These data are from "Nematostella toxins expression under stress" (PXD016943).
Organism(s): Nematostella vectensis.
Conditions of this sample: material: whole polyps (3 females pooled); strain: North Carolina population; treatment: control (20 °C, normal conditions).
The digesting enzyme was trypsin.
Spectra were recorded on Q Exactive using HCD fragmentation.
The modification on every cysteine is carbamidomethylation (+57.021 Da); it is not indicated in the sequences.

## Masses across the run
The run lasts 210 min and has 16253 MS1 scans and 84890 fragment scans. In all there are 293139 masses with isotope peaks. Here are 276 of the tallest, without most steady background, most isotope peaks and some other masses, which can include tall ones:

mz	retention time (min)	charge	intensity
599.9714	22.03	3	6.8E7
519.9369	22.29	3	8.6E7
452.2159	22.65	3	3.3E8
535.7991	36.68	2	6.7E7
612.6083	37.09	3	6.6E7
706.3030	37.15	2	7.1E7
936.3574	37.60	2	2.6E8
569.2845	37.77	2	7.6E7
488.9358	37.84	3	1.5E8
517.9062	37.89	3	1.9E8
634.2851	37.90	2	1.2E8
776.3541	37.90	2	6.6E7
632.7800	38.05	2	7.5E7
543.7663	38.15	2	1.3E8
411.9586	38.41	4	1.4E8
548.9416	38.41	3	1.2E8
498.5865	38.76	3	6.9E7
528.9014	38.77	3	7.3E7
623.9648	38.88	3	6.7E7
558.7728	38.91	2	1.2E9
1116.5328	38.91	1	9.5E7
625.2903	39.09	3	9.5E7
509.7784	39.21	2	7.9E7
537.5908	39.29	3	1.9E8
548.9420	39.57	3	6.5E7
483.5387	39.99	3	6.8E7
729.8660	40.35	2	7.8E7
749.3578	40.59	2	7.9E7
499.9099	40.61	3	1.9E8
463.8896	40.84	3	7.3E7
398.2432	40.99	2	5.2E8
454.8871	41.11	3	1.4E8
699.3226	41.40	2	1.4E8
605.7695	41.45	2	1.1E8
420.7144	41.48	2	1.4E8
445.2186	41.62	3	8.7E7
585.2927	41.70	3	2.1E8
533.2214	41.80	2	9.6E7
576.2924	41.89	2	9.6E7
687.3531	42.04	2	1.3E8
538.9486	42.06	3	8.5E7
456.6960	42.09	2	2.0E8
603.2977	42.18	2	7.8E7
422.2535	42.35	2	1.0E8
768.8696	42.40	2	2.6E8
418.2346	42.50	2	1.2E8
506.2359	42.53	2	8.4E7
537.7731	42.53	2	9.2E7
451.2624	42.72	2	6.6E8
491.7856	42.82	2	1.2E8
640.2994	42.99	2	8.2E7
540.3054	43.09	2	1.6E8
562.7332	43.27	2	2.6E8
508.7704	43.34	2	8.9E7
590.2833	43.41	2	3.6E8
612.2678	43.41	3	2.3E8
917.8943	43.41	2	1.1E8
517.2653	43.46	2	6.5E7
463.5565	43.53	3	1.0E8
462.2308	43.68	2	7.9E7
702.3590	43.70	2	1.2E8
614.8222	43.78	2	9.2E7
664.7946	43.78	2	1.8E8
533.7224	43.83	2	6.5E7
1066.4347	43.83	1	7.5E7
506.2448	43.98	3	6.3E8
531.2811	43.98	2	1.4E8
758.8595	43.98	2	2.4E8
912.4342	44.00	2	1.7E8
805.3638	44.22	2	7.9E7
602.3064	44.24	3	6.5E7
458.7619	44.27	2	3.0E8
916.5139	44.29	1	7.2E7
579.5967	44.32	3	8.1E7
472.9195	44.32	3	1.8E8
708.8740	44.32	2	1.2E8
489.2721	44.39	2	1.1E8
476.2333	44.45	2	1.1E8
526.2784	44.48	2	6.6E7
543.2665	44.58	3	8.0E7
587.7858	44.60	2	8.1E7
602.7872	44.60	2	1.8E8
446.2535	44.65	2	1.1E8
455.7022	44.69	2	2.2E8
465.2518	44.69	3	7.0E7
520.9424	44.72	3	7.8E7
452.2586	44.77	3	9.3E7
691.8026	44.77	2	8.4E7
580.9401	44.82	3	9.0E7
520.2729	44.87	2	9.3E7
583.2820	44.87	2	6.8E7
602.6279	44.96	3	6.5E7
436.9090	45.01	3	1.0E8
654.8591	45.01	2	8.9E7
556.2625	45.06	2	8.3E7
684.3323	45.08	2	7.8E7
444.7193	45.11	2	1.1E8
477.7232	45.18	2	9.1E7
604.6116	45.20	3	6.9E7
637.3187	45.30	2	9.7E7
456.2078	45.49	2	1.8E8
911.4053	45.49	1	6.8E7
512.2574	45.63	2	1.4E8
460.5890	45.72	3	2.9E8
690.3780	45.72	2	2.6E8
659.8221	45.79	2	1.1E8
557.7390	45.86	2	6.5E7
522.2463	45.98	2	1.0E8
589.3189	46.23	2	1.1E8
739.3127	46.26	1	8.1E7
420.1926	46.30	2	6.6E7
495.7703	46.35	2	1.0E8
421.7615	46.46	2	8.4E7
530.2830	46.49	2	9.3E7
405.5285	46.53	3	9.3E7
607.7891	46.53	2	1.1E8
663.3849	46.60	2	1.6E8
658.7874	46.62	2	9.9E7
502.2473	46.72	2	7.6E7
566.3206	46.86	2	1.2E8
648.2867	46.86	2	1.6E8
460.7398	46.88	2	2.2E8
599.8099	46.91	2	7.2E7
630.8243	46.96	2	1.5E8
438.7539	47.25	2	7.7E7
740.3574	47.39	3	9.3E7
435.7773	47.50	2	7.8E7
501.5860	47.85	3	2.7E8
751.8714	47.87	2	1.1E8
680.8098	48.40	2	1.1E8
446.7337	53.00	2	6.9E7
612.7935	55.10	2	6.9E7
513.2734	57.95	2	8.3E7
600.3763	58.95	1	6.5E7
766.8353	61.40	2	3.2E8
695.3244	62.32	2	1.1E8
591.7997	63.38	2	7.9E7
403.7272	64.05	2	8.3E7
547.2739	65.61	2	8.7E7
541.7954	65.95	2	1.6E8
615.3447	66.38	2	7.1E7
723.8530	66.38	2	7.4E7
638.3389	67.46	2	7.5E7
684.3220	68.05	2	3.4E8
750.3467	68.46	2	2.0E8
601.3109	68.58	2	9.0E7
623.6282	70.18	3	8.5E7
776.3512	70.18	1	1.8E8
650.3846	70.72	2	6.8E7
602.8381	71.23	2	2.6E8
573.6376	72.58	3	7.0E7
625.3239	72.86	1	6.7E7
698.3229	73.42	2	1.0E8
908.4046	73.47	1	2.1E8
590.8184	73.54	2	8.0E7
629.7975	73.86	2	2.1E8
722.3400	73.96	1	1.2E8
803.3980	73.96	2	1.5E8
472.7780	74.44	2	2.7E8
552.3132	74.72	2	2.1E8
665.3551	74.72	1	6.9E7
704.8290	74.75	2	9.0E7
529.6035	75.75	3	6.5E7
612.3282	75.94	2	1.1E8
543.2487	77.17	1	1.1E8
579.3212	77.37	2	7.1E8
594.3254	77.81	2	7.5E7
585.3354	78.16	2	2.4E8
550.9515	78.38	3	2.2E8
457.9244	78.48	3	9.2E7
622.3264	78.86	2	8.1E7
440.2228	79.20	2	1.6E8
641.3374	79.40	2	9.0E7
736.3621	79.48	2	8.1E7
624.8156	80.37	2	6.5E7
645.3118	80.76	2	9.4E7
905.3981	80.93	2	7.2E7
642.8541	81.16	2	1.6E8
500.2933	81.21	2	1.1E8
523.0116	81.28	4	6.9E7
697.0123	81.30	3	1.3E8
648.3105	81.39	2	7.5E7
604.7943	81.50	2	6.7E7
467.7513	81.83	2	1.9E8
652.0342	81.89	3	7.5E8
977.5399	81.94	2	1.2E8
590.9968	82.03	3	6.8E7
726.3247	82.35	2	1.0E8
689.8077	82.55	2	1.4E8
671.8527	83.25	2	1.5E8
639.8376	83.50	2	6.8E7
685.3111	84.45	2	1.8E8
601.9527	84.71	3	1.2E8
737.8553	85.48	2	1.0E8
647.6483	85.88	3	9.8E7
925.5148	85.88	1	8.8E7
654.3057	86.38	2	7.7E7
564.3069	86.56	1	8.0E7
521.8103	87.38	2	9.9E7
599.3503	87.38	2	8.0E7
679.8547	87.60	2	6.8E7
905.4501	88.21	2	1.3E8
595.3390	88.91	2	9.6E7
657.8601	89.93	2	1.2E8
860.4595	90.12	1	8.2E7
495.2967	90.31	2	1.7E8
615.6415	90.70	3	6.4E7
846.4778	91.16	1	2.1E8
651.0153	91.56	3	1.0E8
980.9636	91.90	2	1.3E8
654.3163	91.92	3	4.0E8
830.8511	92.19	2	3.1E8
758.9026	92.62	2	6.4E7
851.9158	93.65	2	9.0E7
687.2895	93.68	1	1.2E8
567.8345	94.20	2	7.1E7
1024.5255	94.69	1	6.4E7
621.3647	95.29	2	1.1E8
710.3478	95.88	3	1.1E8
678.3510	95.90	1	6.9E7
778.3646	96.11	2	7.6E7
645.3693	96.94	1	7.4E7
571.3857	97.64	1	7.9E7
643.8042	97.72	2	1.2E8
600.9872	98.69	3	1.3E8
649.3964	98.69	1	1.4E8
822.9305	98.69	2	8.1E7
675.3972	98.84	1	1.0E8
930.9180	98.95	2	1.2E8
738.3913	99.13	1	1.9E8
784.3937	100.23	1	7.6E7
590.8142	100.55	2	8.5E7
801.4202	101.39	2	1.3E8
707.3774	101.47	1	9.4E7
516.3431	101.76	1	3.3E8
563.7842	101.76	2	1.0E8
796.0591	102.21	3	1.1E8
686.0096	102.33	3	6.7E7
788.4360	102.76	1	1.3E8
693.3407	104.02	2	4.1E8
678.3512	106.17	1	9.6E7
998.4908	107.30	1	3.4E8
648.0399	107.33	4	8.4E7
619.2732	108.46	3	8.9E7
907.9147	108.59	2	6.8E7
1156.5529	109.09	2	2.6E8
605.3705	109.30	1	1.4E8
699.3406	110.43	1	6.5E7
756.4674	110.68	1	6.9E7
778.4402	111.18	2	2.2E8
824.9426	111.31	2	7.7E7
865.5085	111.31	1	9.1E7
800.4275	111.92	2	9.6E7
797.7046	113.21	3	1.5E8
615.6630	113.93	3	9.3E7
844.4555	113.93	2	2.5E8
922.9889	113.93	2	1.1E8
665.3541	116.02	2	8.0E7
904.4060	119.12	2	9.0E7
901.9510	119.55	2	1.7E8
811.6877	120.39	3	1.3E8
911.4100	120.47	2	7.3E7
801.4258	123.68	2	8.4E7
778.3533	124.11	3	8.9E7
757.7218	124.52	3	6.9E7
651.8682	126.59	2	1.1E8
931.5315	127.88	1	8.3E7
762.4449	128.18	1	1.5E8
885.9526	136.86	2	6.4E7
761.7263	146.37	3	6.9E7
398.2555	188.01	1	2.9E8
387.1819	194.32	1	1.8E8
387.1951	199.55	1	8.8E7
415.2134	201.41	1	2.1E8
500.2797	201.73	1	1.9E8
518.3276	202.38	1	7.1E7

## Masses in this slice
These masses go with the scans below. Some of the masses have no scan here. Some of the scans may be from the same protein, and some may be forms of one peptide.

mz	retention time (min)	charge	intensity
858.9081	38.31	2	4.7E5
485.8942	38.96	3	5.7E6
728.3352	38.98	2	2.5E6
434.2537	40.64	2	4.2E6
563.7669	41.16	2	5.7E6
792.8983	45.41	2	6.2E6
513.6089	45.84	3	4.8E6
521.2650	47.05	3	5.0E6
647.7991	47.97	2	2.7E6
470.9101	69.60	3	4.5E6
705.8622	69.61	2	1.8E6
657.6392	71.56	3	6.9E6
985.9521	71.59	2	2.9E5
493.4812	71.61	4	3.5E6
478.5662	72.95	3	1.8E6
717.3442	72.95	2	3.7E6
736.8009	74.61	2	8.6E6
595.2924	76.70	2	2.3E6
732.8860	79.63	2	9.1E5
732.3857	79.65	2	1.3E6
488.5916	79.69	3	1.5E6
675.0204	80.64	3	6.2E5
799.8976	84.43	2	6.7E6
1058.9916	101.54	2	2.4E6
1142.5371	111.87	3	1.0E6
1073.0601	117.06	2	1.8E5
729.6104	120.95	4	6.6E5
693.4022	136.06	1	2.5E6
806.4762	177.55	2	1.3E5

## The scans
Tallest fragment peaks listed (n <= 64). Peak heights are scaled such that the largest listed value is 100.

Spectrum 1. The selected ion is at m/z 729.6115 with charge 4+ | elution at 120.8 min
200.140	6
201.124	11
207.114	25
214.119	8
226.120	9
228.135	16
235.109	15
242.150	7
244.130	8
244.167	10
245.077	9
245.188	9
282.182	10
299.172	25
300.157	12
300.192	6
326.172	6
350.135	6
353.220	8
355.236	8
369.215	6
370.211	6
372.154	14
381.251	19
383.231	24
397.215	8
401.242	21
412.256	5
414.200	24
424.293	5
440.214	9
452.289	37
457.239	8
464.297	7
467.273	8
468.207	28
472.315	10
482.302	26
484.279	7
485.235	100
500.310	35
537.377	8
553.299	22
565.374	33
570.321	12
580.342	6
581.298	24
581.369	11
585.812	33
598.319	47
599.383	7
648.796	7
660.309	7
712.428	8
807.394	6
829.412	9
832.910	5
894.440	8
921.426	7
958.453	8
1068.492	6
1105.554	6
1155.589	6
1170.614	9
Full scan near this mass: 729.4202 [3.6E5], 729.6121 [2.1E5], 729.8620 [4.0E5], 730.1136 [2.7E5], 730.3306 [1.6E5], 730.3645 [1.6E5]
Proposed sequence: FSDEQVDDILRDAPIDKEGFLDYSK
Estimated confidence: 0.90
Explained peaks: 397.215 -> y3, 829.412 -> y7, 958.453 -> y8, 1105.554 -> y19++, 894.440 -> y23+++, 235.109 -> b2, 350.135 -> b3, 207.114 -> a2

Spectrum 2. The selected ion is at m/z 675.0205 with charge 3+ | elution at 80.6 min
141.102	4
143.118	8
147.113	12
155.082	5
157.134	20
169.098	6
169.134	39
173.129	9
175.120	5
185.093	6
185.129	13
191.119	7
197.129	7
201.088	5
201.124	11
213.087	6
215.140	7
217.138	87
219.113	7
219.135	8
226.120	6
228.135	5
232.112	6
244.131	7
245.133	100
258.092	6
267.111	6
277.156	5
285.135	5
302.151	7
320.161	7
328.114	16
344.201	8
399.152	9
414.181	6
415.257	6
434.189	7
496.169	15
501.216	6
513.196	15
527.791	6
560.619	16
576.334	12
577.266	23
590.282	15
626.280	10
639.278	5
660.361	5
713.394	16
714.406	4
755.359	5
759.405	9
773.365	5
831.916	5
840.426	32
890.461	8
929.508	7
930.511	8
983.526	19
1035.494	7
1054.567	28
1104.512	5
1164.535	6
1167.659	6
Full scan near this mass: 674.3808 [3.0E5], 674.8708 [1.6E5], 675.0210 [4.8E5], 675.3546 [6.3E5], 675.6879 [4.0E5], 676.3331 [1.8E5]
Proposed sequence: IMVPDDANIAGNVHGGTTLK
Estimated confidence: 0.90
Explained peaks: 147.113 -> y1, 576.334 -> y6, 713.394 -> y7, 983.526 -> y10, 1054.567 -> y11, 527.791 -> y11++, 1167.659 -> y12, 840.426 -> y17++, 560.619 -> y17+++, 245.133 -> b2, 344.201 -> b3, 831.916 -> y17-NH3++, 217.138 -> a2, 157.134 -> int(IA-CO), 169.134 -> int(VP-CO), 185.093 -> int(PD-CO), 185.129 -> int(IA), 197.129 -> int(VP), 213.087 -> int(PD), 215.140 -> int(TL), 228.135 -> int(NI), 328.114 -> int(PDD), 399.152 -> int(PDDA), 513.196 -> int(PDDAN), 626.280 -> int(PDDANI)

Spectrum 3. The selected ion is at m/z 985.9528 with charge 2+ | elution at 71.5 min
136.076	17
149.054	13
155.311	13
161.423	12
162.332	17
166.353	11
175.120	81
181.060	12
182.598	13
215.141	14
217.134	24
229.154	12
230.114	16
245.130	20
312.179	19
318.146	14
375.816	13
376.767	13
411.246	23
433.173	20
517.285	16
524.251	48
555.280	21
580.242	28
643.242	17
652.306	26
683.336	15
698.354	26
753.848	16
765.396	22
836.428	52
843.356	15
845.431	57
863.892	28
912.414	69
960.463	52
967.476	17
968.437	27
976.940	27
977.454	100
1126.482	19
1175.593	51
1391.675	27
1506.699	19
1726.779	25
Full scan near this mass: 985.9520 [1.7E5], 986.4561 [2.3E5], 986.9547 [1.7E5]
Proposed sequence: FPGYDSESKDFSAEVHR
Estimated confidence: 0.99
Explained peaks: 175.120 -> y1, 312.179 -> y2, 411.246 -> y3, 698.354 -> y6, 845.431 -> y7, 960.463 -> y8, 1175.593 -> y10, 1391.675 -> y12, 1506.699 -> y13, 753.848 -> y13++, 1726.779 -> y15, 863.892 -> y15++, 912.414 -> y16++, 245.130 -> b2, 580.242 -> b5, 1126.482 -> b10, 217.134 -> a2, 976.940 -> precursor-H2O++, 977.454 -> precursor-NH3++, 318.146 -> int(PGY), 433.173 -> int(PGYD), 136.076 -> Y immonium

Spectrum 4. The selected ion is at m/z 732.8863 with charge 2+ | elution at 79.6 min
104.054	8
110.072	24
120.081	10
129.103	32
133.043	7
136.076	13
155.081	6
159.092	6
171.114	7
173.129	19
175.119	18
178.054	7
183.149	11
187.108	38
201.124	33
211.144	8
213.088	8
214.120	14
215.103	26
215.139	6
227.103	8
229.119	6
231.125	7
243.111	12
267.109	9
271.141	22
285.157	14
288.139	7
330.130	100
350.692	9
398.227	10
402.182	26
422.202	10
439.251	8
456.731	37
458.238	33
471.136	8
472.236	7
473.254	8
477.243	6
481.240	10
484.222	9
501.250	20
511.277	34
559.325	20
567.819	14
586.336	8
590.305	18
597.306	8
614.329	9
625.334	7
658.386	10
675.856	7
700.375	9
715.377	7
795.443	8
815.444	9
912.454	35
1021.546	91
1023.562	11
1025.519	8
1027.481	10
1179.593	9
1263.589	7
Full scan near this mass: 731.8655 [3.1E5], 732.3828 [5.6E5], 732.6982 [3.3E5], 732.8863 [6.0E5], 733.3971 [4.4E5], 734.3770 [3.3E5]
Proposed sequence: DVDIPEHVALAER picked at isotope +1
Estimated confidence: 0.99
Explained peaks: 175.119 -> y1, 559.325 -> y5, 658.386 -> y6, 795.443 -> y7, 398.227 -> y7++, 1021.546 -> y9, 511.277 -> y9++, 567.819 -> y10++, 625.334 -> y11++, 215.103 -> b2, 330.130 -> b3, 187.108 -> a2, 477.243 -> int(IPEH), 110.072 -> H immonium

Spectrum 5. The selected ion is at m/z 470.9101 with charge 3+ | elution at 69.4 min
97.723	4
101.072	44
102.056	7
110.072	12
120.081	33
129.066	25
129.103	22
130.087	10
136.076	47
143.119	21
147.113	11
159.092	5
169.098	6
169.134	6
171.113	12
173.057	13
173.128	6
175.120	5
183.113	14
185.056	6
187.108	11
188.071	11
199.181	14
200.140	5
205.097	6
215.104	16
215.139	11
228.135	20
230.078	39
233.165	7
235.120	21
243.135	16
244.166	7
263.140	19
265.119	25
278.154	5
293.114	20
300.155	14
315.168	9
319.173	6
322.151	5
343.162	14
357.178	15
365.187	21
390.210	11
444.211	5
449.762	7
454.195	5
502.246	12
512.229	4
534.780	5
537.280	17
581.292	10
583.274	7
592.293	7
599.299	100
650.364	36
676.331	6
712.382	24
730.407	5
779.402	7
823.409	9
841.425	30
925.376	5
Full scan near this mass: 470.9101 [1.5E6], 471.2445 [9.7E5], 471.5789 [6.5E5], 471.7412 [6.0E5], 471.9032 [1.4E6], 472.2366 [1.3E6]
Proposed sequence: GAVDGGLEIPHSMK
Estimated confidence: 0.99
Explained peaks: 147.113 -> y1, 278.154 -> y2, 365.187 -> y3, 502.246 -> y4, 599.299 -> y5, 300.155 -> y5++, 712.382 -> y6, 841.425 -> y7, 534.780 -> y10++, 592.293 -> y11++, 129.066 -> b2, 228.135 -> b3, 343.162 -> b4, 129.103 -> y1-H2O, 130.087 -> y1-NH3, 581.292 -> y5-H2O, 823.409 -> y7-H2O, 101.072 -> a2, 200.140 -> a3, 315.168 -> a4, 230.078 -> int(DGG), 322.151 -> int(PHS), 357.178 -> int(GGLE), 102.056 -> E immonium, 110.072 -> H immonium
Apparently also in the isolation window: YELFAGSR, charge 2, m/z 471.74; its peaks: 175.120 -> y1, 293.114 -> b2, 319.173 -> y3, 390.210 -> y4, 537.280 -> y5, 650.364 -> y6, 779.402 -> y7

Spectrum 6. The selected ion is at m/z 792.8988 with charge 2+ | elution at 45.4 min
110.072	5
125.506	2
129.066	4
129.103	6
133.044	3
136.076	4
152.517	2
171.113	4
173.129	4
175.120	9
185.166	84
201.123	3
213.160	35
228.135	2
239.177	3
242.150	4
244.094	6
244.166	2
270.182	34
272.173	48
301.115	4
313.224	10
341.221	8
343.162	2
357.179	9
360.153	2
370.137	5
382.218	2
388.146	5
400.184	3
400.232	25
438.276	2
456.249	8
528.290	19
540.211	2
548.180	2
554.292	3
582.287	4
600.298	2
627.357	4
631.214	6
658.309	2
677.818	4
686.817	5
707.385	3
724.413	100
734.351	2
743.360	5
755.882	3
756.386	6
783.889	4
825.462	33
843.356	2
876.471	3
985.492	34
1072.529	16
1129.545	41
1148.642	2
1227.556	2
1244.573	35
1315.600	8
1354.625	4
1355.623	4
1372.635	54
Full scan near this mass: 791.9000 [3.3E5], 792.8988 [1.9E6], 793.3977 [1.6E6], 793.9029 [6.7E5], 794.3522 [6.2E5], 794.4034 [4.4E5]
Proposed sequence: VIGADGSCTPVQQPR
Estimated confidence: 0.99
Explained peaks: 175.120 -> y1, 272.173 -> y2, 400.232 -> y3, 528.290 -> y4, 627.357 -> y5, 724.413 -> y6, 825.462 -> y7, 985.492 -> y8, 1072.529 -> y9, 1129.545 -> y10, 1244.573 -> y11, 1315.600 -> y12, 658.309 -> y12++, 1372.635 -> y13, 686.817 -> y13++, 743.360 -> y14++, 213.160 -> b2, 270.182 -> b3, 341.221 -> b4, 456.249 -> b5, 600.298 -> b7, 707.385 -> y6-NH3, 1227.556 -> y11-NH3, 1354.625 -> y13-H2O, 677.818 -> y13-H2O++, 734.351 -> y14-H2O++, 582.287 -> b7-H2O, 185.166 -> a2, 313.224 -> a4, 783.889 -> precursor-H2O++, 129.066 -> int(GA), 171.113 -> int(IG), 228.135 -> int(VQ), 242.150 -> int(IGA), 244.094 -> int(GAD), 301.115 -> int(GADG), 357.179 -> int(IGAD), 133.044 -> C(cam) immonium, 1355.623 -> y13-H2O iso1

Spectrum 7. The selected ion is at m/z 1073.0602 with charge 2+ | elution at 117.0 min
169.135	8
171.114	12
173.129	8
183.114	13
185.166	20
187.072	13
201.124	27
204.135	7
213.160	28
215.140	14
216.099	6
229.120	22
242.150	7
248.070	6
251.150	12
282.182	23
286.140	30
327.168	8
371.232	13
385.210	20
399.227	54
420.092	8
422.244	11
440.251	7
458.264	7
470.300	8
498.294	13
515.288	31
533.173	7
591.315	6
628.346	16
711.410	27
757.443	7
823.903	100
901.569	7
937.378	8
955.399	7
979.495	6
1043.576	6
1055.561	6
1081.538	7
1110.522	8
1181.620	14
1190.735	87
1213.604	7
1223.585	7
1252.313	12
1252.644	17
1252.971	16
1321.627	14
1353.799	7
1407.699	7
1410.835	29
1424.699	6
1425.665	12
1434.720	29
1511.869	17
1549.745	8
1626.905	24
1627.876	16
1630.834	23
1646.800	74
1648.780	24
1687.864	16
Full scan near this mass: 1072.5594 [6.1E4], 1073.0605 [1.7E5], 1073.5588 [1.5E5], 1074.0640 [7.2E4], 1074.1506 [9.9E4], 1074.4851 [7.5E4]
Proposed sequence: VIGEVPPLNYASEAEEELGK picked at isotope +1
Estimated confidence: 0.70
Explained peaks: 204.135 -> y2, 1549.745 -> y14, 1646.800 -> y15, 823.903 -> y15++, 213.160 -> b2, 399.227 -> b4, 498.294 -> b5, 185.166 -> a2, 371.232 -> a4, 470.300 -> a5, 286.140 -> int(GEV), 422.244 -> int(PPLN)

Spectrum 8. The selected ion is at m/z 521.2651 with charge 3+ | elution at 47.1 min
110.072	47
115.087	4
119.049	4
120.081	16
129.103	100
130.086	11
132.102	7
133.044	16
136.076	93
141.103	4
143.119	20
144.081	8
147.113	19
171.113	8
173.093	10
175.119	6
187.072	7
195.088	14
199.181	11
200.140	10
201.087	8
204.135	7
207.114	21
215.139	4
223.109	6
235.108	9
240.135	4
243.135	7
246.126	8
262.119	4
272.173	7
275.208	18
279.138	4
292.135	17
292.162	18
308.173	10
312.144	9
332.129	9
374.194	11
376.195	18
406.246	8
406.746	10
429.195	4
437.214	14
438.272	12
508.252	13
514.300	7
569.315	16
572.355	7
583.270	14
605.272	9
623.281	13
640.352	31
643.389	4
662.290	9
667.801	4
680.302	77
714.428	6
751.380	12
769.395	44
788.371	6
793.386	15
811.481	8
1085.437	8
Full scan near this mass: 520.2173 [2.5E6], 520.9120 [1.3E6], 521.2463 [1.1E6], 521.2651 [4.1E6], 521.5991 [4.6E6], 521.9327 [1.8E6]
Proposed sequence: HGIEADGIEAMYKK
Estimated confidence: 0.99
Explained peaks: 147.113 -> y1, 275.208 -> y2, 438.272 -> y3, 569.315 -> y4, 640.352 -> y5, 769.395 -> y6, 195.088 -> b2, 308.173 -> b3, 437.214 -> b4, 508.252 -> b5, 623.281 -> b6, 312.144 -> b6++, 680.302 -> b7, 793.386 -> b8, 129.103 -> y1-H2O, 130.086 -> y1-NH3, 751.380 -> y6-H2O, 376.195 -> y6-H2O++, 605.272 -> b6-H2O, 662.290 -> b7-H2O, 143.119 -> int(GI-CO), 171.113 -> int(GI), 173.093 -> int(EA-CO), 187.072 -> int(AD), 201.087 -> int(EA), 215.139 -> int(IE-CO), 243.135 -> int(IE), 332.129 -> int(EAM), 110.072 -> H immonium, 136.076 -> Y immonium

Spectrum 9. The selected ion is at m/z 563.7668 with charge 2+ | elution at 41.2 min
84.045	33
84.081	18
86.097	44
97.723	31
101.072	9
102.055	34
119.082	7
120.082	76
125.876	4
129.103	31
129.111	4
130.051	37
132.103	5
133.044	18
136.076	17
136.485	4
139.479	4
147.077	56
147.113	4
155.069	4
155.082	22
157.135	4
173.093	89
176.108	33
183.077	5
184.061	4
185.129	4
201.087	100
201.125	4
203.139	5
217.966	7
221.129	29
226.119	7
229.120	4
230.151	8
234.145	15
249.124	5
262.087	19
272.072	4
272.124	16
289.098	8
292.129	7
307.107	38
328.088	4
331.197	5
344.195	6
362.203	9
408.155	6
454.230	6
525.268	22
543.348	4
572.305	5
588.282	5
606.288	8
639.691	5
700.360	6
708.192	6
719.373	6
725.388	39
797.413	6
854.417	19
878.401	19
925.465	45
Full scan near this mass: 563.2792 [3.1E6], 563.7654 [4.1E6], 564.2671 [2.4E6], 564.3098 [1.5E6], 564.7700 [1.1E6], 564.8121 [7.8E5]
Proposed sequence: FTNKDITCQ
Estimated confidence: 0.98
Explained peaks: 147.077 -> y1, 307.107 -> y2, 408.155 -> y3, 878.401 -> y7, 249.124 -> b2, 606.288 -> b5, 719.373 -> b6, 130.051 -> y1-NH3, 289.098 -> y2-H2O, 588.282 -> b5-H2O, 221.129 -> a2, 344.195 -> int(TNK), 84.045 -> Q-NH3 immonium, 84.081 -> K-NH3 immonium, 86.097 -> L/I immonium, 101.072 -> Q immonium, 120.082 -> F immonium, 133.044 -> C(cam) immonium

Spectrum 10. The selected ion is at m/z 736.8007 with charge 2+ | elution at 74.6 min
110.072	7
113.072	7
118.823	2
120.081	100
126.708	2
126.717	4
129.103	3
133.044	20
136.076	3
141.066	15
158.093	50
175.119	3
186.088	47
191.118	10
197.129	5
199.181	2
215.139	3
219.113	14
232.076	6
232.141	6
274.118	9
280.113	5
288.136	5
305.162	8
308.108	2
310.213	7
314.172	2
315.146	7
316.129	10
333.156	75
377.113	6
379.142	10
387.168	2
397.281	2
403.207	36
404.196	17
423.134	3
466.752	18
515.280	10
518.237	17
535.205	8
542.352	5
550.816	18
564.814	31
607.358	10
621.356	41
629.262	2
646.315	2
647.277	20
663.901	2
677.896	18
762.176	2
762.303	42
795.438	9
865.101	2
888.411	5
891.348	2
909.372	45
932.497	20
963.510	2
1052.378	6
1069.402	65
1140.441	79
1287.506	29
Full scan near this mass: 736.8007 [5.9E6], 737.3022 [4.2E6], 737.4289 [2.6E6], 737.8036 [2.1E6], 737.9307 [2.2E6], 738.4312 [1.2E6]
Proposed sequence: NAFACFDEDGNGR
Estimated confidence: 0.99
Explained peaks: 175.119 -> y1, 232.141 -> y2, 403.207 -> y4, 518.237 -> y5, 647.277 -> y6, 762.303 -> y7, 909.372 -> y8, 1069.402 -> y9, 535.205 -> y9++, 1140.441 -> y10, 1287.506 -> y11, 186.088 -> b2, 333.156 -> b3, 404.196 -> b4, 629.262 -> y6-H2O, 315.146 -> b3-H2O, 316.129 -> b3-NH3, 387.168 -> b4-NH3, 1052.378 -> b9-H2O, 158.093 -> a2, 305.162 -> a3, 191.118 -> int(AF-CO), 219.113 -> int(AF), 232.076 -> int(AC), 280.113 -> int(CF-CO), 308.108 -> int(CF), 379.142 -> int(FAC), 423.134 -> int(CFD), 120.081 -> F immonium, 133.044 -> C(cam) immonium

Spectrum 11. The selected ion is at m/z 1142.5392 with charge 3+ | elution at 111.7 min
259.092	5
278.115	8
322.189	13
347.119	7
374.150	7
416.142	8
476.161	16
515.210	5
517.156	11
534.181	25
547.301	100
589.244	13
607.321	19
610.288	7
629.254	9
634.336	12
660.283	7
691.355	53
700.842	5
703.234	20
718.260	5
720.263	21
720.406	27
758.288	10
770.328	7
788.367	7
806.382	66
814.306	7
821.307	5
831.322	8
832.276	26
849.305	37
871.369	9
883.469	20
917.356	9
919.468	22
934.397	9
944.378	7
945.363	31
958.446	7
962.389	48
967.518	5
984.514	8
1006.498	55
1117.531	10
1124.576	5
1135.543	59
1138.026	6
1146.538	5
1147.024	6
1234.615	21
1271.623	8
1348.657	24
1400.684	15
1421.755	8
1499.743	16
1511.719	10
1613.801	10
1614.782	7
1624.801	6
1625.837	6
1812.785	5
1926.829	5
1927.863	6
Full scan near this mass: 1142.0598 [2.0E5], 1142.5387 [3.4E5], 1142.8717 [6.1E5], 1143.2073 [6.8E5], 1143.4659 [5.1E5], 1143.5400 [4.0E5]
Proposed sequence: LNLHEIYTGTEEVNGDEYNVESIDGSPGAFR
Estimated confidence: 0.99
Explained peaks: 322.189 -> y2, 547.301 -> y5, 634.336 -> y6, 691.355 -> y7, 806.382 -> y8, 919.468 -> y9, 1006.498 -> y10, 1135.543 -> y11, 1234.615 -> y12, 1348.657 -> y13, 1511.719 -> y14, 607.321 -> b5, 720.406 -> b6, 883.469 -> b7, 984.514 -> b8, 1271.623 -> b11, 1400.684 -> b12, 700.842 -> b12++, 1499.743 -> b13, 1613.801 -> b14, 788.367 -> y8-H2O, 1117.531 -> y11-H2O, 1124.576 -> b10-H2O, 259.092 -> int(EE), 278.115 -> int(YN), 416.142 -> int(NGDE)

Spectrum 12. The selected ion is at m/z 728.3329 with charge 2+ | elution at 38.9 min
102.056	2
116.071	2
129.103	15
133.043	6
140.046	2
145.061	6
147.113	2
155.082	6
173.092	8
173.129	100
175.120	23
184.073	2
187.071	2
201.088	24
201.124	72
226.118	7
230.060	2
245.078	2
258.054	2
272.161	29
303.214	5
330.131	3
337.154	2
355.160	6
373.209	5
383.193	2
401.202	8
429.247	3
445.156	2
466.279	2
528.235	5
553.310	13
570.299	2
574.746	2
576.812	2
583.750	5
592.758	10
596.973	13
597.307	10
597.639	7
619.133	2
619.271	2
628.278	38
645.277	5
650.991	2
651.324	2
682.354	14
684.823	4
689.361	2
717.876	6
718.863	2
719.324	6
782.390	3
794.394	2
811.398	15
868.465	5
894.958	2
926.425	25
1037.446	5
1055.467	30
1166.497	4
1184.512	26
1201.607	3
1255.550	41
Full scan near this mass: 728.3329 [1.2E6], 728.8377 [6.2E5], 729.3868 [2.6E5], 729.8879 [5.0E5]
Proposed sequence: SLAEEDEESYKR
Estimated confidence: 0.90
Explained peaks: 175.120 -> y1, 303.214 -> y2, 466.279 -> y3, 553.310 -> y4, 682.354 -> y5, 811.398 -> y6, 926.425 -> y7, 1055.467 -> y8, 528.235 -> y8++, 1184.512 -> y9, 592.758 -> y9++, 1255.550 -> y10, 628.278 -> y10++, 684.823 -> y11++, 201.124 -> b2, 272.161 -> b3, 401.202 -> b4, 645.277 -> b6, 1166.497 -> y9-H2O, 583.750 -> y9-H2O++, 619.271 -> y10-H2O++, 383.193 -> b4-H2O, 173.129 -> a2, 373.209 -> a4, 173.092 -> int(AE-CO), 201.088 -> int(AE), 245.078 -> int(ED), 330.131 -> int(AEE), 445.156 -> int(AEED), 102.056 -> E immonium

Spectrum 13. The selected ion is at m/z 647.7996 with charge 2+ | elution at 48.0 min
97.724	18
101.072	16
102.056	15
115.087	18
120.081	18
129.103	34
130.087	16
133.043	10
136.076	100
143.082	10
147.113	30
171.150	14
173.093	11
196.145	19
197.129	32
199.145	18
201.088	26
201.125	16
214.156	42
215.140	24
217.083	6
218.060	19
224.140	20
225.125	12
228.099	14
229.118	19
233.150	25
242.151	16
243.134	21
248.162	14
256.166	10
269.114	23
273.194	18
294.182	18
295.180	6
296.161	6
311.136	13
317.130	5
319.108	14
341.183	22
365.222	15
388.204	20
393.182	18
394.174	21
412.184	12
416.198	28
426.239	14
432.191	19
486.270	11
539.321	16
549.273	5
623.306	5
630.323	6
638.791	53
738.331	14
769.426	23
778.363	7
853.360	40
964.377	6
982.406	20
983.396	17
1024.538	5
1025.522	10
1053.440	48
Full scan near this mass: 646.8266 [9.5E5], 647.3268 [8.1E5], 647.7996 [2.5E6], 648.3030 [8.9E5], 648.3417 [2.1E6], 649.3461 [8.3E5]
Proposed sequence: QLAEDDEEAFK
Estimated confidence: 0.99
Explained peaks: 147.113 -> y1, 294.182 -> y2, 365.222 -> y3, 623.306 -> y5, 738.331 -> y6, 853.360 -> y7, 982.406 -> y8, 1053.440 -> y9, 242.151 -> b2, 129.103 -> y1-H2O, 130.087 -> y1-NH3, 224.140 -> b2-H2O, 225.125 -> b2-NH3, 295.180 -> b3-H2O, 296.161 -> b3-NH3, 983.396 -> b9-H2O, 101.072 -> a1, 214.156 -> a2, 638.791 -> precursor-H2O++, 102.056 -> E immonium, 120.081 -> F immonium

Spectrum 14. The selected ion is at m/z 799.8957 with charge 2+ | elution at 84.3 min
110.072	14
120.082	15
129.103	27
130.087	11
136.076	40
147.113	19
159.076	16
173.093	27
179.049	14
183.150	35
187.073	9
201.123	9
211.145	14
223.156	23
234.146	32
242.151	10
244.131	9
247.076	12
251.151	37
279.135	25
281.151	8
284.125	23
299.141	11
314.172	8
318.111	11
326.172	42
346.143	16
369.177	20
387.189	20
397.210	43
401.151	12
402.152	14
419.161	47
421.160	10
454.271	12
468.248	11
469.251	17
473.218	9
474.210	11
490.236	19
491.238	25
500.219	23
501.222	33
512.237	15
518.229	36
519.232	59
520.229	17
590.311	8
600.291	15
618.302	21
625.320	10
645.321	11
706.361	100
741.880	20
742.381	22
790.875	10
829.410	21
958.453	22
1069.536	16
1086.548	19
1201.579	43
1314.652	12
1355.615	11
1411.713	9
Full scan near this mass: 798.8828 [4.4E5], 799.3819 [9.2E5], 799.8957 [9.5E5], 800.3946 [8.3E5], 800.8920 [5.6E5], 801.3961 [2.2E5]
Proposed sequence: DAPIDKEGFLDYSK picked at isotope +1
Estimated confidence: 0.99
Explained peaks: 147.113 -> y1, 234.146 -> y2, 625.320 -> y5, 829.410 -> y7, 958.453 -> y8, 1314.652 -> y11, 1411.713 -> y12, 706.361 -> y12++, 741.880 -> y13++, 187.073 -> b2, 284.125 -> b3, 397.210 -> b4, 512.237 -> b5, 1086.548 -> b10, 1201.579 -> b11, 129.103 -> y1-H2O, 130.087 -> y1-NH3, 159.076 -> a2, 790.875 -> precursor-NH3++, 326.172 -> int(PID), 454.271 -> int(PIDK), 120.082 -> F immonium, 136.076 -> Y immonium, 742.381 -> y13++ iso1

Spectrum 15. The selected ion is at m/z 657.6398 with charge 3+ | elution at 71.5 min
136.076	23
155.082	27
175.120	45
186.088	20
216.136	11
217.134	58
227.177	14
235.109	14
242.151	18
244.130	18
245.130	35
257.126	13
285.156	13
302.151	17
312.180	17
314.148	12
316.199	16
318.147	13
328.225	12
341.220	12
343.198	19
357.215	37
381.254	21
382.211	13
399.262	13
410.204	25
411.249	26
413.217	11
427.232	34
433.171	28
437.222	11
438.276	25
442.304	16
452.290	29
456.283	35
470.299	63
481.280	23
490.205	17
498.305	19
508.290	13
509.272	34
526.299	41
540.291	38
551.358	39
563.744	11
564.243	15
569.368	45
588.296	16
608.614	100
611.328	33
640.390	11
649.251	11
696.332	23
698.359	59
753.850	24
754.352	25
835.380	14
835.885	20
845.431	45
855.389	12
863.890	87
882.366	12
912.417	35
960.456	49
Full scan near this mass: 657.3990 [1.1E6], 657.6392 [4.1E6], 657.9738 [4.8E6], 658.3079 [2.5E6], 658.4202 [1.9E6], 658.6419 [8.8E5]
Same neutral mass as scan 3, in a different charge state and at about the same time. Shared peaks include scan 3's y2, y3, y6, y7, y8, y13++, y15++ and y16++.
Proposed sequence: FPGYDSESKDFSAEVHR
Estimated confidence: 0.99
Explained peaks: 175.120 -> y1, 312.180 -> y2, 411.249 -> y3, 540.291 -> y4, 611.328 -> y5, 698.359 -> y6, 845.431 -> y7, 960.456 -> y8, 588.296 -> y10++, 696.332 -> y12++, 753.850 -> y13++, 835.380 -> y14++, 863.890 -> y15++, 912.417 -> y16++, 608.614 -> y16+++, 245.130 -> b2, 302.151 -> b3, 563.744 -> b10++, 217.134 -> a2, 155.082 -> int(PG), 216.136 -> int(SK), 235.109 -> int(FS), 244.130 -> int(KD), 318.147 -> int(PGY), 433.171 -> int(PGYD), 649.251 -> int(PGYDSE), 136.076 -> Y immonium, 564.243 -> b10++ iso1, 754.352 -> y13++ iso1, 835.885 -> y14++ iso1

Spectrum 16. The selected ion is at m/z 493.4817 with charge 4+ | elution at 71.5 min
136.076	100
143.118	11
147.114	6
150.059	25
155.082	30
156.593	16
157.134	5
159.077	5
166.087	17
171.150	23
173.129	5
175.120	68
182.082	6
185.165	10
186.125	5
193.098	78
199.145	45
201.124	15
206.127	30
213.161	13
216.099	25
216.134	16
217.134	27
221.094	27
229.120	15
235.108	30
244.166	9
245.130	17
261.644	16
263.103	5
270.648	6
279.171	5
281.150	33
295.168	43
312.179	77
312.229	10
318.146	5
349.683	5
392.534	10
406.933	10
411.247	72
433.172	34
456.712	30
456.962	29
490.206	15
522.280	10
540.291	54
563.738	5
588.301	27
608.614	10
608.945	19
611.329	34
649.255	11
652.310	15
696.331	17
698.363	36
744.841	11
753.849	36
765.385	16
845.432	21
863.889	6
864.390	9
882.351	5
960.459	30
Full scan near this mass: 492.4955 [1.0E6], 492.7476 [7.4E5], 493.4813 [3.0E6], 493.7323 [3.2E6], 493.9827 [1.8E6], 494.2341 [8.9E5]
Same neutral mass as scan 15, in a different charge state and at about the same time. Recurring here: scan 15's y6, y7, y8, y10++, y12++, y13++, y15++ and y16+++.
Proposed sequence: FPGYDSESKDFSAEVHR
Estimated confidence: 0.99
Explained peaks: 175.120 -> y1, 312.179 -> y2, 156.593 -> y2++, 411.247 -> y3, 206.127 -> y3++, 540.291 -> y4, 270.648 -> y4++, 611.329 -> y5, 698.363 -> y6, 349.683 -> y6++, 845.432 -> y7, 960.459 -> y8, 588.301 -> y10++, 392.534 -> y10+++, 696.331 -> y12++, 753.849 -> y13++, 863.889 -> y15++, 608.614 -> y16+++, 456.712 -> y16++++, 245.130 -> b2, 563.738 -> b10++, 522.280 -> y4-H2O, 261.644 -> y4-H2O++, 744.841 -> y13-H2O++, 217.134 -> a2, 155.082 -> int(PG), 159.077 -> int(SA), 193.098 -> int(GY-CO), 201.124 -> int(EV-CO), 216.134 -> int(SK), 221.094 -> int(GY), 229.120 -> int(EV), 235.108 -> int(FS), 263.103 -> int(DF), 318.146 -> int(PGY), 433.172 -> int(PGYD), 136.076 -> Y immonium, 456.962 -> y16++++ iso1, 608.945 -> y16+++ iso1, 864.390 -> y15++ iso1

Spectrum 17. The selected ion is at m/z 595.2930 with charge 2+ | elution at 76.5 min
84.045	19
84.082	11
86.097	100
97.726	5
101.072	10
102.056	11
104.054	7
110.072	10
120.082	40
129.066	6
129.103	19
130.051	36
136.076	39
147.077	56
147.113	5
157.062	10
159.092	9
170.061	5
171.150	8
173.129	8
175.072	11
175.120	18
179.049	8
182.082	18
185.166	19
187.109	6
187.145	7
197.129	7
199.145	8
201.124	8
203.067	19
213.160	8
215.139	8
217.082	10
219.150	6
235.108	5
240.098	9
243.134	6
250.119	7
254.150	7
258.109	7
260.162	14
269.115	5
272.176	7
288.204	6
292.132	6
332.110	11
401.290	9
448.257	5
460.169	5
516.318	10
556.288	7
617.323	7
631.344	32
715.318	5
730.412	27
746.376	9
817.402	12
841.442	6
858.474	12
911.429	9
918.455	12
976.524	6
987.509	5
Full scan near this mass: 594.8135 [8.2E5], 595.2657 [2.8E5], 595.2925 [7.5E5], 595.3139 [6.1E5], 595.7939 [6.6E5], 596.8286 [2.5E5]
Proposed sequence: SDEQVDDILR
Estimated confidence: 0.99
Explained peaks: 175.120 -> y1, 288.204 -> y2, 401.290 -> y3, 516.318 -> y4, 631.344 -> y5, 730.412 -> y6, 858.474 -> y7, 987.509 -> y8, 203.067 -> b2, 332.110 -> b3, 460.169 -> b4, 841.442 -> y7-NH3, 175.072 -> a2, 84.045 -> E-H2O immonium, 86.097 -> L/I immonium, 101.072 -> Q immonium, 102.056 -> E immonium

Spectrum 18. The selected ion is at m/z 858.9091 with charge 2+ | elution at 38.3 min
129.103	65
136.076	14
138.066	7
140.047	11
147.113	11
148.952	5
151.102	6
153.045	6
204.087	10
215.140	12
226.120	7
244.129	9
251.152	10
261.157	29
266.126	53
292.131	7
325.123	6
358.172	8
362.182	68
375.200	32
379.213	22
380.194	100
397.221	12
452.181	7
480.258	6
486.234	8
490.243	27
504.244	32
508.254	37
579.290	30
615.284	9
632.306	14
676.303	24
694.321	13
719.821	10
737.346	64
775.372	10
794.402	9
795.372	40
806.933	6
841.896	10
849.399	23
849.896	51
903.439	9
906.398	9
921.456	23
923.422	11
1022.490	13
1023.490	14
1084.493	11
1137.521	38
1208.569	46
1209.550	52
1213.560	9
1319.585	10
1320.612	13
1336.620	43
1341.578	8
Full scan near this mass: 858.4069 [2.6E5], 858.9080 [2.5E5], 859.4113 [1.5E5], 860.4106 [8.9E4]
Proposed sequence: ELHQADVQYQENNK picked at isotope +1
Estimated confidence: 0.99
Explained peaks: 147.113 -> y1, 261.157 -> y2, 375.200 -> y3, 504.244 -> y4, 632.306 -> y5, 795.372 -> y6, 923.422 -> y7, 1022.490 -> y8, 1137.521 -> y9, 1208.569 -> y10, 1336.620 -> y11, 737.346 -> y12++, 380.194 -> b3, 508.254 -> b4, 579.290 -> b5, 694.321 -> b6, 921.456 -> b8, 1084.493 -> b9, 129.103 -> y1-H2O, 244.129 -> y2-NH3, 358.172 -> y3-NH3, 486.234 -> y4-H2O, 615.284 -> y5-NH3, 906.398 -> y7-NH3, 1319.585 -> y11-NH3, 362.182 -> b3-H2O, 490.243 -> b4-H2O, 676.303 -> b6-H2O, 775.372 -> b7-H2O, 903.439 -> b8-H2O, 719.821 -> b12-NH3++, 215.140 -> a2, 480.258 -> a4, 849.399 -> precursor-H2O++, 849.896 -> precursor-NH3++, 251.152 -> int(LH), 266.126 -> int(HQ), 292.131 -> int(QY), 379.213 -> int(LHQ), 136.076 -> Y immonium, 1023.490 -> y8 iso1

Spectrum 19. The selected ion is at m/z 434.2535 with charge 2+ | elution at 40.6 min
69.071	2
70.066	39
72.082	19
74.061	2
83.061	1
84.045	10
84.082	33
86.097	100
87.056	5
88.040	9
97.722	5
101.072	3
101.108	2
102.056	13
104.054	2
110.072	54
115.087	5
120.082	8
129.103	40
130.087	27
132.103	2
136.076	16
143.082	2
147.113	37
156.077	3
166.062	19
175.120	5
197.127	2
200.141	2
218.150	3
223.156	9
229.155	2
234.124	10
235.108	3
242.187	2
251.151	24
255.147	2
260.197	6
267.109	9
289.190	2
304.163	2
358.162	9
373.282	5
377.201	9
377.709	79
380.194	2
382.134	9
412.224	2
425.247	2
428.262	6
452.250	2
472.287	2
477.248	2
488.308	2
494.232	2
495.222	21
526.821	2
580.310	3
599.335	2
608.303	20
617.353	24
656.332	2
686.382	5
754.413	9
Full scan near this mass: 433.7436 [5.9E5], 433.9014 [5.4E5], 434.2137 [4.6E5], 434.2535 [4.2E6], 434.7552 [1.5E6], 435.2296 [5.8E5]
Proposed sequence: IHEDLLK
Estimated confidence: 0.99
Explained peaks: 147.113 -> y1, 260.197 -> y2, 373.282 -> y3, 488.308 -> y4, 617.353 -> y5, 754.413 -> y6, 377.709 -> y6++, 251.151 -> b2, 380.194 -> b3, 495.222 -> b4, 608.303 -> b5, 129.103 -> y1-H2O, 130.087 -> y1-NH3, 242.187 -> y2-H2O, 223.156 -> a2, 580.310 -> a5, 425.247 -> precursor-H2O++, 267.109 -> int(HE), 358.162 -> int(EDL), 382.134 -> int(HED), 84.045 -> E-H2O immonium, 84.082 -> K-NH3 immonium, 86.097 -> L/I immonium, 88.040 -> D immonium, 101.108 -> K immonium, 102.056 -> E immonium, 110.072 -> H immonium

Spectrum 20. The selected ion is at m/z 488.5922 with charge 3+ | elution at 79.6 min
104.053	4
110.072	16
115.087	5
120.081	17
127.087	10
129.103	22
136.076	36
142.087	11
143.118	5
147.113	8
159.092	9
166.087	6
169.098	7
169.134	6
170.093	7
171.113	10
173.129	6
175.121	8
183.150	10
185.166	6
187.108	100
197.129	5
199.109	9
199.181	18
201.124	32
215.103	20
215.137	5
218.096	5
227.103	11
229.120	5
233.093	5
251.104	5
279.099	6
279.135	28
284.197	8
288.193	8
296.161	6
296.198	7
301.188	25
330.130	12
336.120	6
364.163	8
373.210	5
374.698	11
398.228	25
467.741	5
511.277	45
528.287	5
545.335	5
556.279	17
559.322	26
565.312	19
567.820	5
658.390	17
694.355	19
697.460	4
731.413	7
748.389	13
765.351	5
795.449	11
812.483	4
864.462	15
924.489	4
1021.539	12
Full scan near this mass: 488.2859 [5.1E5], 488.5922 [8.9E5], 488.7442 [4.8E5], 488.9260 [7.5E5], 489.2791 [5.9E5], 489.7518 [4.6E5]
Proposed sequence: DVDIPEHVALAER
Estimated confidence: 0.99
Explained peaks: 175.121 -> y1, 559.322 -> y5, 658.390 -> y6, 795.449 -> y7, 398.228 -> y7++, 924.489 -> y8, 1021.539 -> y9, 511.277 -> y9++, 567.820 -> y10++, 215.103 -> b2, 330.130 -> b3, 187.108 -> a2, 284.197 -> int(VAL), 364.163 -> int(PEH), 110.072 -> H immonium

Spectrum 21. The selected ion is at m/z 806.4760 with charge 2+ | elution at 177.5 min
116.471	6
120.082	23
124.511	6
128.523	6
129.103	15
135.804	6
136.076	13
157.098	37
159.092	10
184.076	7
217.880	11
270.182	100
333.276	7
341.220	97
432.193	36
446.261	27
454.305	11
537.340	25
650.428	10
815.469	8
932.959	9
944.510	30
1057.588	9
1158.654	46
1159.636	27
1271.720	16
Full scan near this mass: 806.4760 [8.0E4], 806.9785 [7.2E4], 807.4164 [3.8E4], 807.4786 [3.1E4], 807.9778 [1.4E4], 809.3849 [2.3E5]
Proposed sequence: [+43.0058]-LLAITIEQLQGLEK
Estimated confidence: 0.90
Explained peaks: 446.261 -> y4, 815.469 -> y7, 944.510 -> y8, 1057.588 -> y9, 1158.654 -> y10, 1271.720 -> y11, 157.098 -> b1, 270.182 -> b2, 341.220 -> b3, 454.305 -> b4, 537.340 -> b5-H2O, 650.428 -> b6-H2O, 129.103 -> a1

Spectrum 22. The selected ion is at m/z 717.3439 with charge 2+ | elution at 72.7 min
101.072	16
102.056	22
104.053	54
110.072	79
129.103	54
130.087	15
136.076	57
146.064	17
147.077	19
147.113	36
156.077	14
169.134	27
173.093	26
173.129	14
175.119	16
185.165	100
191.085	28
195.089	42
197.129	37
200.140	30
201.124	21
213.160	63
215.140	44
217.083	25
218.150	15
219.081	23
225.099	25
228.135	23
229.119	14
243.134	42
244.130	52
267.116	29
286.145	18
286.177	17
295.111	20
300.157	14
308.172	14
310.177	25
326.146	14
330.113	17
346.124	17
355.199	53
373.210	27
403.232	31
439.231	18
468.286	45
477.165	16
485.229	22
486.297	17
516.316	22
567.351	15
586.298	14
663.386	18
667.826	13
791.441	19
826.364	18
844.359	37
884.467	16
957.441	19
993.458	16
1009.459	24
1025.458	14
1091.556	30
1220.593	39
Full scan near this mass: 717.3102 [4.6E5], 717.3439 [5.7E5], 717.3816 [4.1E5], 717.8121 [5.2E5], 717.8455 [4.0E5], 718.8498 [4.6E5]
Compared with scan 8, the neutral mass is about 128.10 Da lighter. Recurring here: that scan's b2, b3 and y1. Shifted by that mass: scan 8's y3 to 310.177 (y2 here).
Proposed sequence: HGIEADGIEAMYK
Estimated confidence: 0.90
Explained peaks: 147.113 -> y1, 310.177 -> y2, 195.089 -> b2, 308.172 -> b3, 993.458 -> b10, 129.103 -> y1-H2O, 130.087 -> y1-NH3, 102.056 -> E immonium, 104.053 -> M immonium, 110.072 -> H immonium, 136.076 -> Y immonium

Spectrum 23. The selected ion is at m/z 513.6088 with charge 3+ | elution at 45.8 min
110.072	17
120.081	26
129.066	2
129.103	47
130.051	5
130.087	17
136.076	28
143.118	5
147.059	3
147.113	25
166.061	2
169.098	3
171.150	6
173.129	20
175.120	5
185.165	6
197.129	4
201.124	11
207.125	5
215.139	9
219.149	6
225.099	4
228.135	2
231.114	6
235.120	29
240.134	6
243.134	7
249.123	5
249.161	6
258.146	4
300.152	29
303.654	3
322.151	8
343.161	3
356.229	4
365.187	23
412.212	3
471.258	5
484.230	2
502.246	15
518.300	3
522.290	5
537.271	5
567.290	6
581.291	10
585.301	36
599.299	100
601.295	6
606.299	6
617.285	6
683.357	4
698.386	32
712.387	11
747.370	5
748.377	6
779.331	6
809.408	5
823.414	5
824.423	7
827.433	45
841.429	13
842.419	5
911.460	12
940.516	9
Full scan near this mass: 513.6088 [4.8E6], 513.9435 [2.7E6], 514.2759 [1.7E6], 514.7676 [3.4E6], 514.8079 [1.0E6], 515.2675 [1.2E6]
Compared with scan 5, the neutral mass is about 128.10 Da heavier. Shared peaks include that scan's y1, y3, y4, y5, y5++, y6 and y7. Moved by the same mass: scan 5's b3 to 356.229 (b4 here), b4 to 471.258 (b5 here).
Proposed sequence: KGAVDGGLEIPHSMK
Estimated confidence: 0.99
Explained peaks: 147.113 -> y1, 365.187 -> y3, 502.246 -> y4, 599.299 -> y5, 300.152 -> y5++, 712.387 -> y6, 841.429 -> y7, 356.229 -> b4, 471.258 -> b5, 585.301 -> b7, 698.386 -> b8, 827.433 -> b9, 940.516 -> b10, 129.103 -> y1-H2O, 130.087 -> y1-NH3, 484.230 -> y4-H2O, 581.291 -> y5-H2O, 823.414 -> y7-H2O, 412.212 -> y7-H2O++, 169.098 -> b2-NH3, 240.134 -> b3-NH3, 567.290 -> b7-H2O, 129.066 -> int(GA), 207.125 -> int(PH-CO), 215.139 -> int(LE-CO), 225.099 -> int(HS), 228.135 -> int(GAV), 235.120 -> int(PH), 243.134 -> int(LE), 322.151 -> int(PHS), 343.161 -> int(GAVD), 110.072 -> H immonium

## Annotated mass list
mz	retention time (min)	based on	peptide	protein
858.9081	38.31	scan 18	ELHQADVQYQENNK picked at isotope +1	Signal transducer and activator of transcription (A7S084)
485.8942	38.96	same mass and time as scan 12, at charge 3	SLAEEDEESYKR	a variant or close relative of Large ribosomal subunit protein uL18 (A7S1I9)
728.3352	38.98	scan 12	SLAEEDEESYKR	a variant or close relative of Large ribosomal subunit protein uL18 (A7S1I9)
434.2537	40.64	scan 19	IHEDLLK	EF-hand domain-containing protein (A7RUY1)
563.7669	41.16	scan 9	FTNKDITCQ	Large ribosomal subunit protein uL18 (A7S1I9)
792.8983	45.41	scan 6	VIGADGSCTPVQQPR	Signal transducer and activator of transcription (A7S084)
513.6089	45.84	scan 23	KGAVDGGLEIPHSMK	Large ribosomal subunit protein uL18 (A7S1I9)
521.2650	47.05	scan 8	HGIEADGIEAMYKK	Large ribosomal subunit protein uL18 (A7S1I9)
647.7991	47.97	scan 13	QLAEDDEEAFK	Large ribosomal subunit protein uL18 (A7S1I9)
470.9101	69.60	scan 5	GAVDGGLEIPHSMK	Large ribosomal subunit protein uL18 (A7S1I9)
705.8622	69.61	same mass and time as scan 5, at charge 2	GAVDGGLEIPHSMK	Large ribosomal subunit protein uL18 (A7S1I9)
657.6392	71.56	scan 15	FPGYDSESKDFSAEVHR	Large ribosomal subunit protein uL18 (A7S1I9)
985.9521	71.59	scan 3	FPGYDSESKDFSAEVHR	Large ribosomal subunit protein uL18 (A7S1I9)
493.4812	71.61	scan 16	FPGYDSESKDFSAEVHR	Large ribosomal subunit protein uL18 (A7S1I9)
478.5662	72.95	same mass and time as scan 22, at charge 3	HGIEADGIEAMYK	Large ribosomal subunit protein uL18 (A7S1I9)
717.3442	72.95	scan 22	HGIEADGIEAMYK	Large ribosomal subunit protein uL18 (A7S1I9)
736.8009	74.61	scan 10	NAFACFDEDGNGR	EF-hand domain-containing protein (A7RUY1)
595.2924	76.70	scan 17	SDEQVDDILR	EF-hand domain-containing protein (A7RUY1)
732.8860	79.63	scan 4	DVDIPEHVALAER picked at isotope +1	Signal transducer and activator of transcription (A7S084)
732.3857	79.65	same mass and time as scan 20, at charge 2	DVDIPEHVALAER	Signal transducer and activator of transcription (A7S084)
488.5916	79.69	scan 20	DVDIPEHVALAER	Signal transducer and activator of transcription (A7S084)
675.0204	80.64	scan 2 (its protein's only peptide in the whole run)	IMVPDDANIAGNVHGGTTLK	HotDog ACOT-type domain-containing protein (A7SEP0) (rests on one peptide)
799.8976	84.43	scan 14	DAPIDKEGFLDYSK picked at isotope +1	EF-hand domain-containing protein (A7RUY1)
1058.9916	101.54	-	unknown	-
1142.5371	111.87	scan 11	LNLHEIYTGTEEVNGDEYNVESIDGSPGAFR	Large ribosomal subunit protein uL18 (A7S1I9)
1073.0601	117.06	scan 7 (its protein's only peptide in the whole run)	VIGEVPPLNYASEAEEELGK picked at isotope +1 (uncertain)	HotDog ACOT-type domain-containing protein (A7SEP0), if the peptide is right (rests on one peptide)
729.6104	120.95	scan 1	FSDEQVDDILRDAPIDKEGFLDYSK	EF-hand domain-containing protein (A7RUY1)
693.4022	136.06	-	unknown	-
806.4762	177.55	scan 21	[+43.0058]-LLAITIEQLQGLEK	Signal transducer and activator of transcription (A7S084)

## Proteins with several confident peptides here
- Scans 1, 10, 14, 17 and 19: 5 peptides of EF-hand domain-containing protein (NEMVEDRAFT_v1g240868, A7RUY1). These scans cover residues 104-123 and 133-157 of its 171 residues.
- Scans 3, 5, 8, 9, 11, 12, 13, 15, 16, 22 and 23: 9 peptides of Large ribosomal subunit protein uL18 (NEMVEDRAFT_v1g236834, A7S1I9) or of its close relatives.
- Scans 4, 6, 18, 20 and 21: 4 peptides of Signal transducer and activator of transcription (NEMVEDRAFT_v1g241935, A7S084). These scans cover residues 52-78, 165-178 and 727-741 of its 833 residues.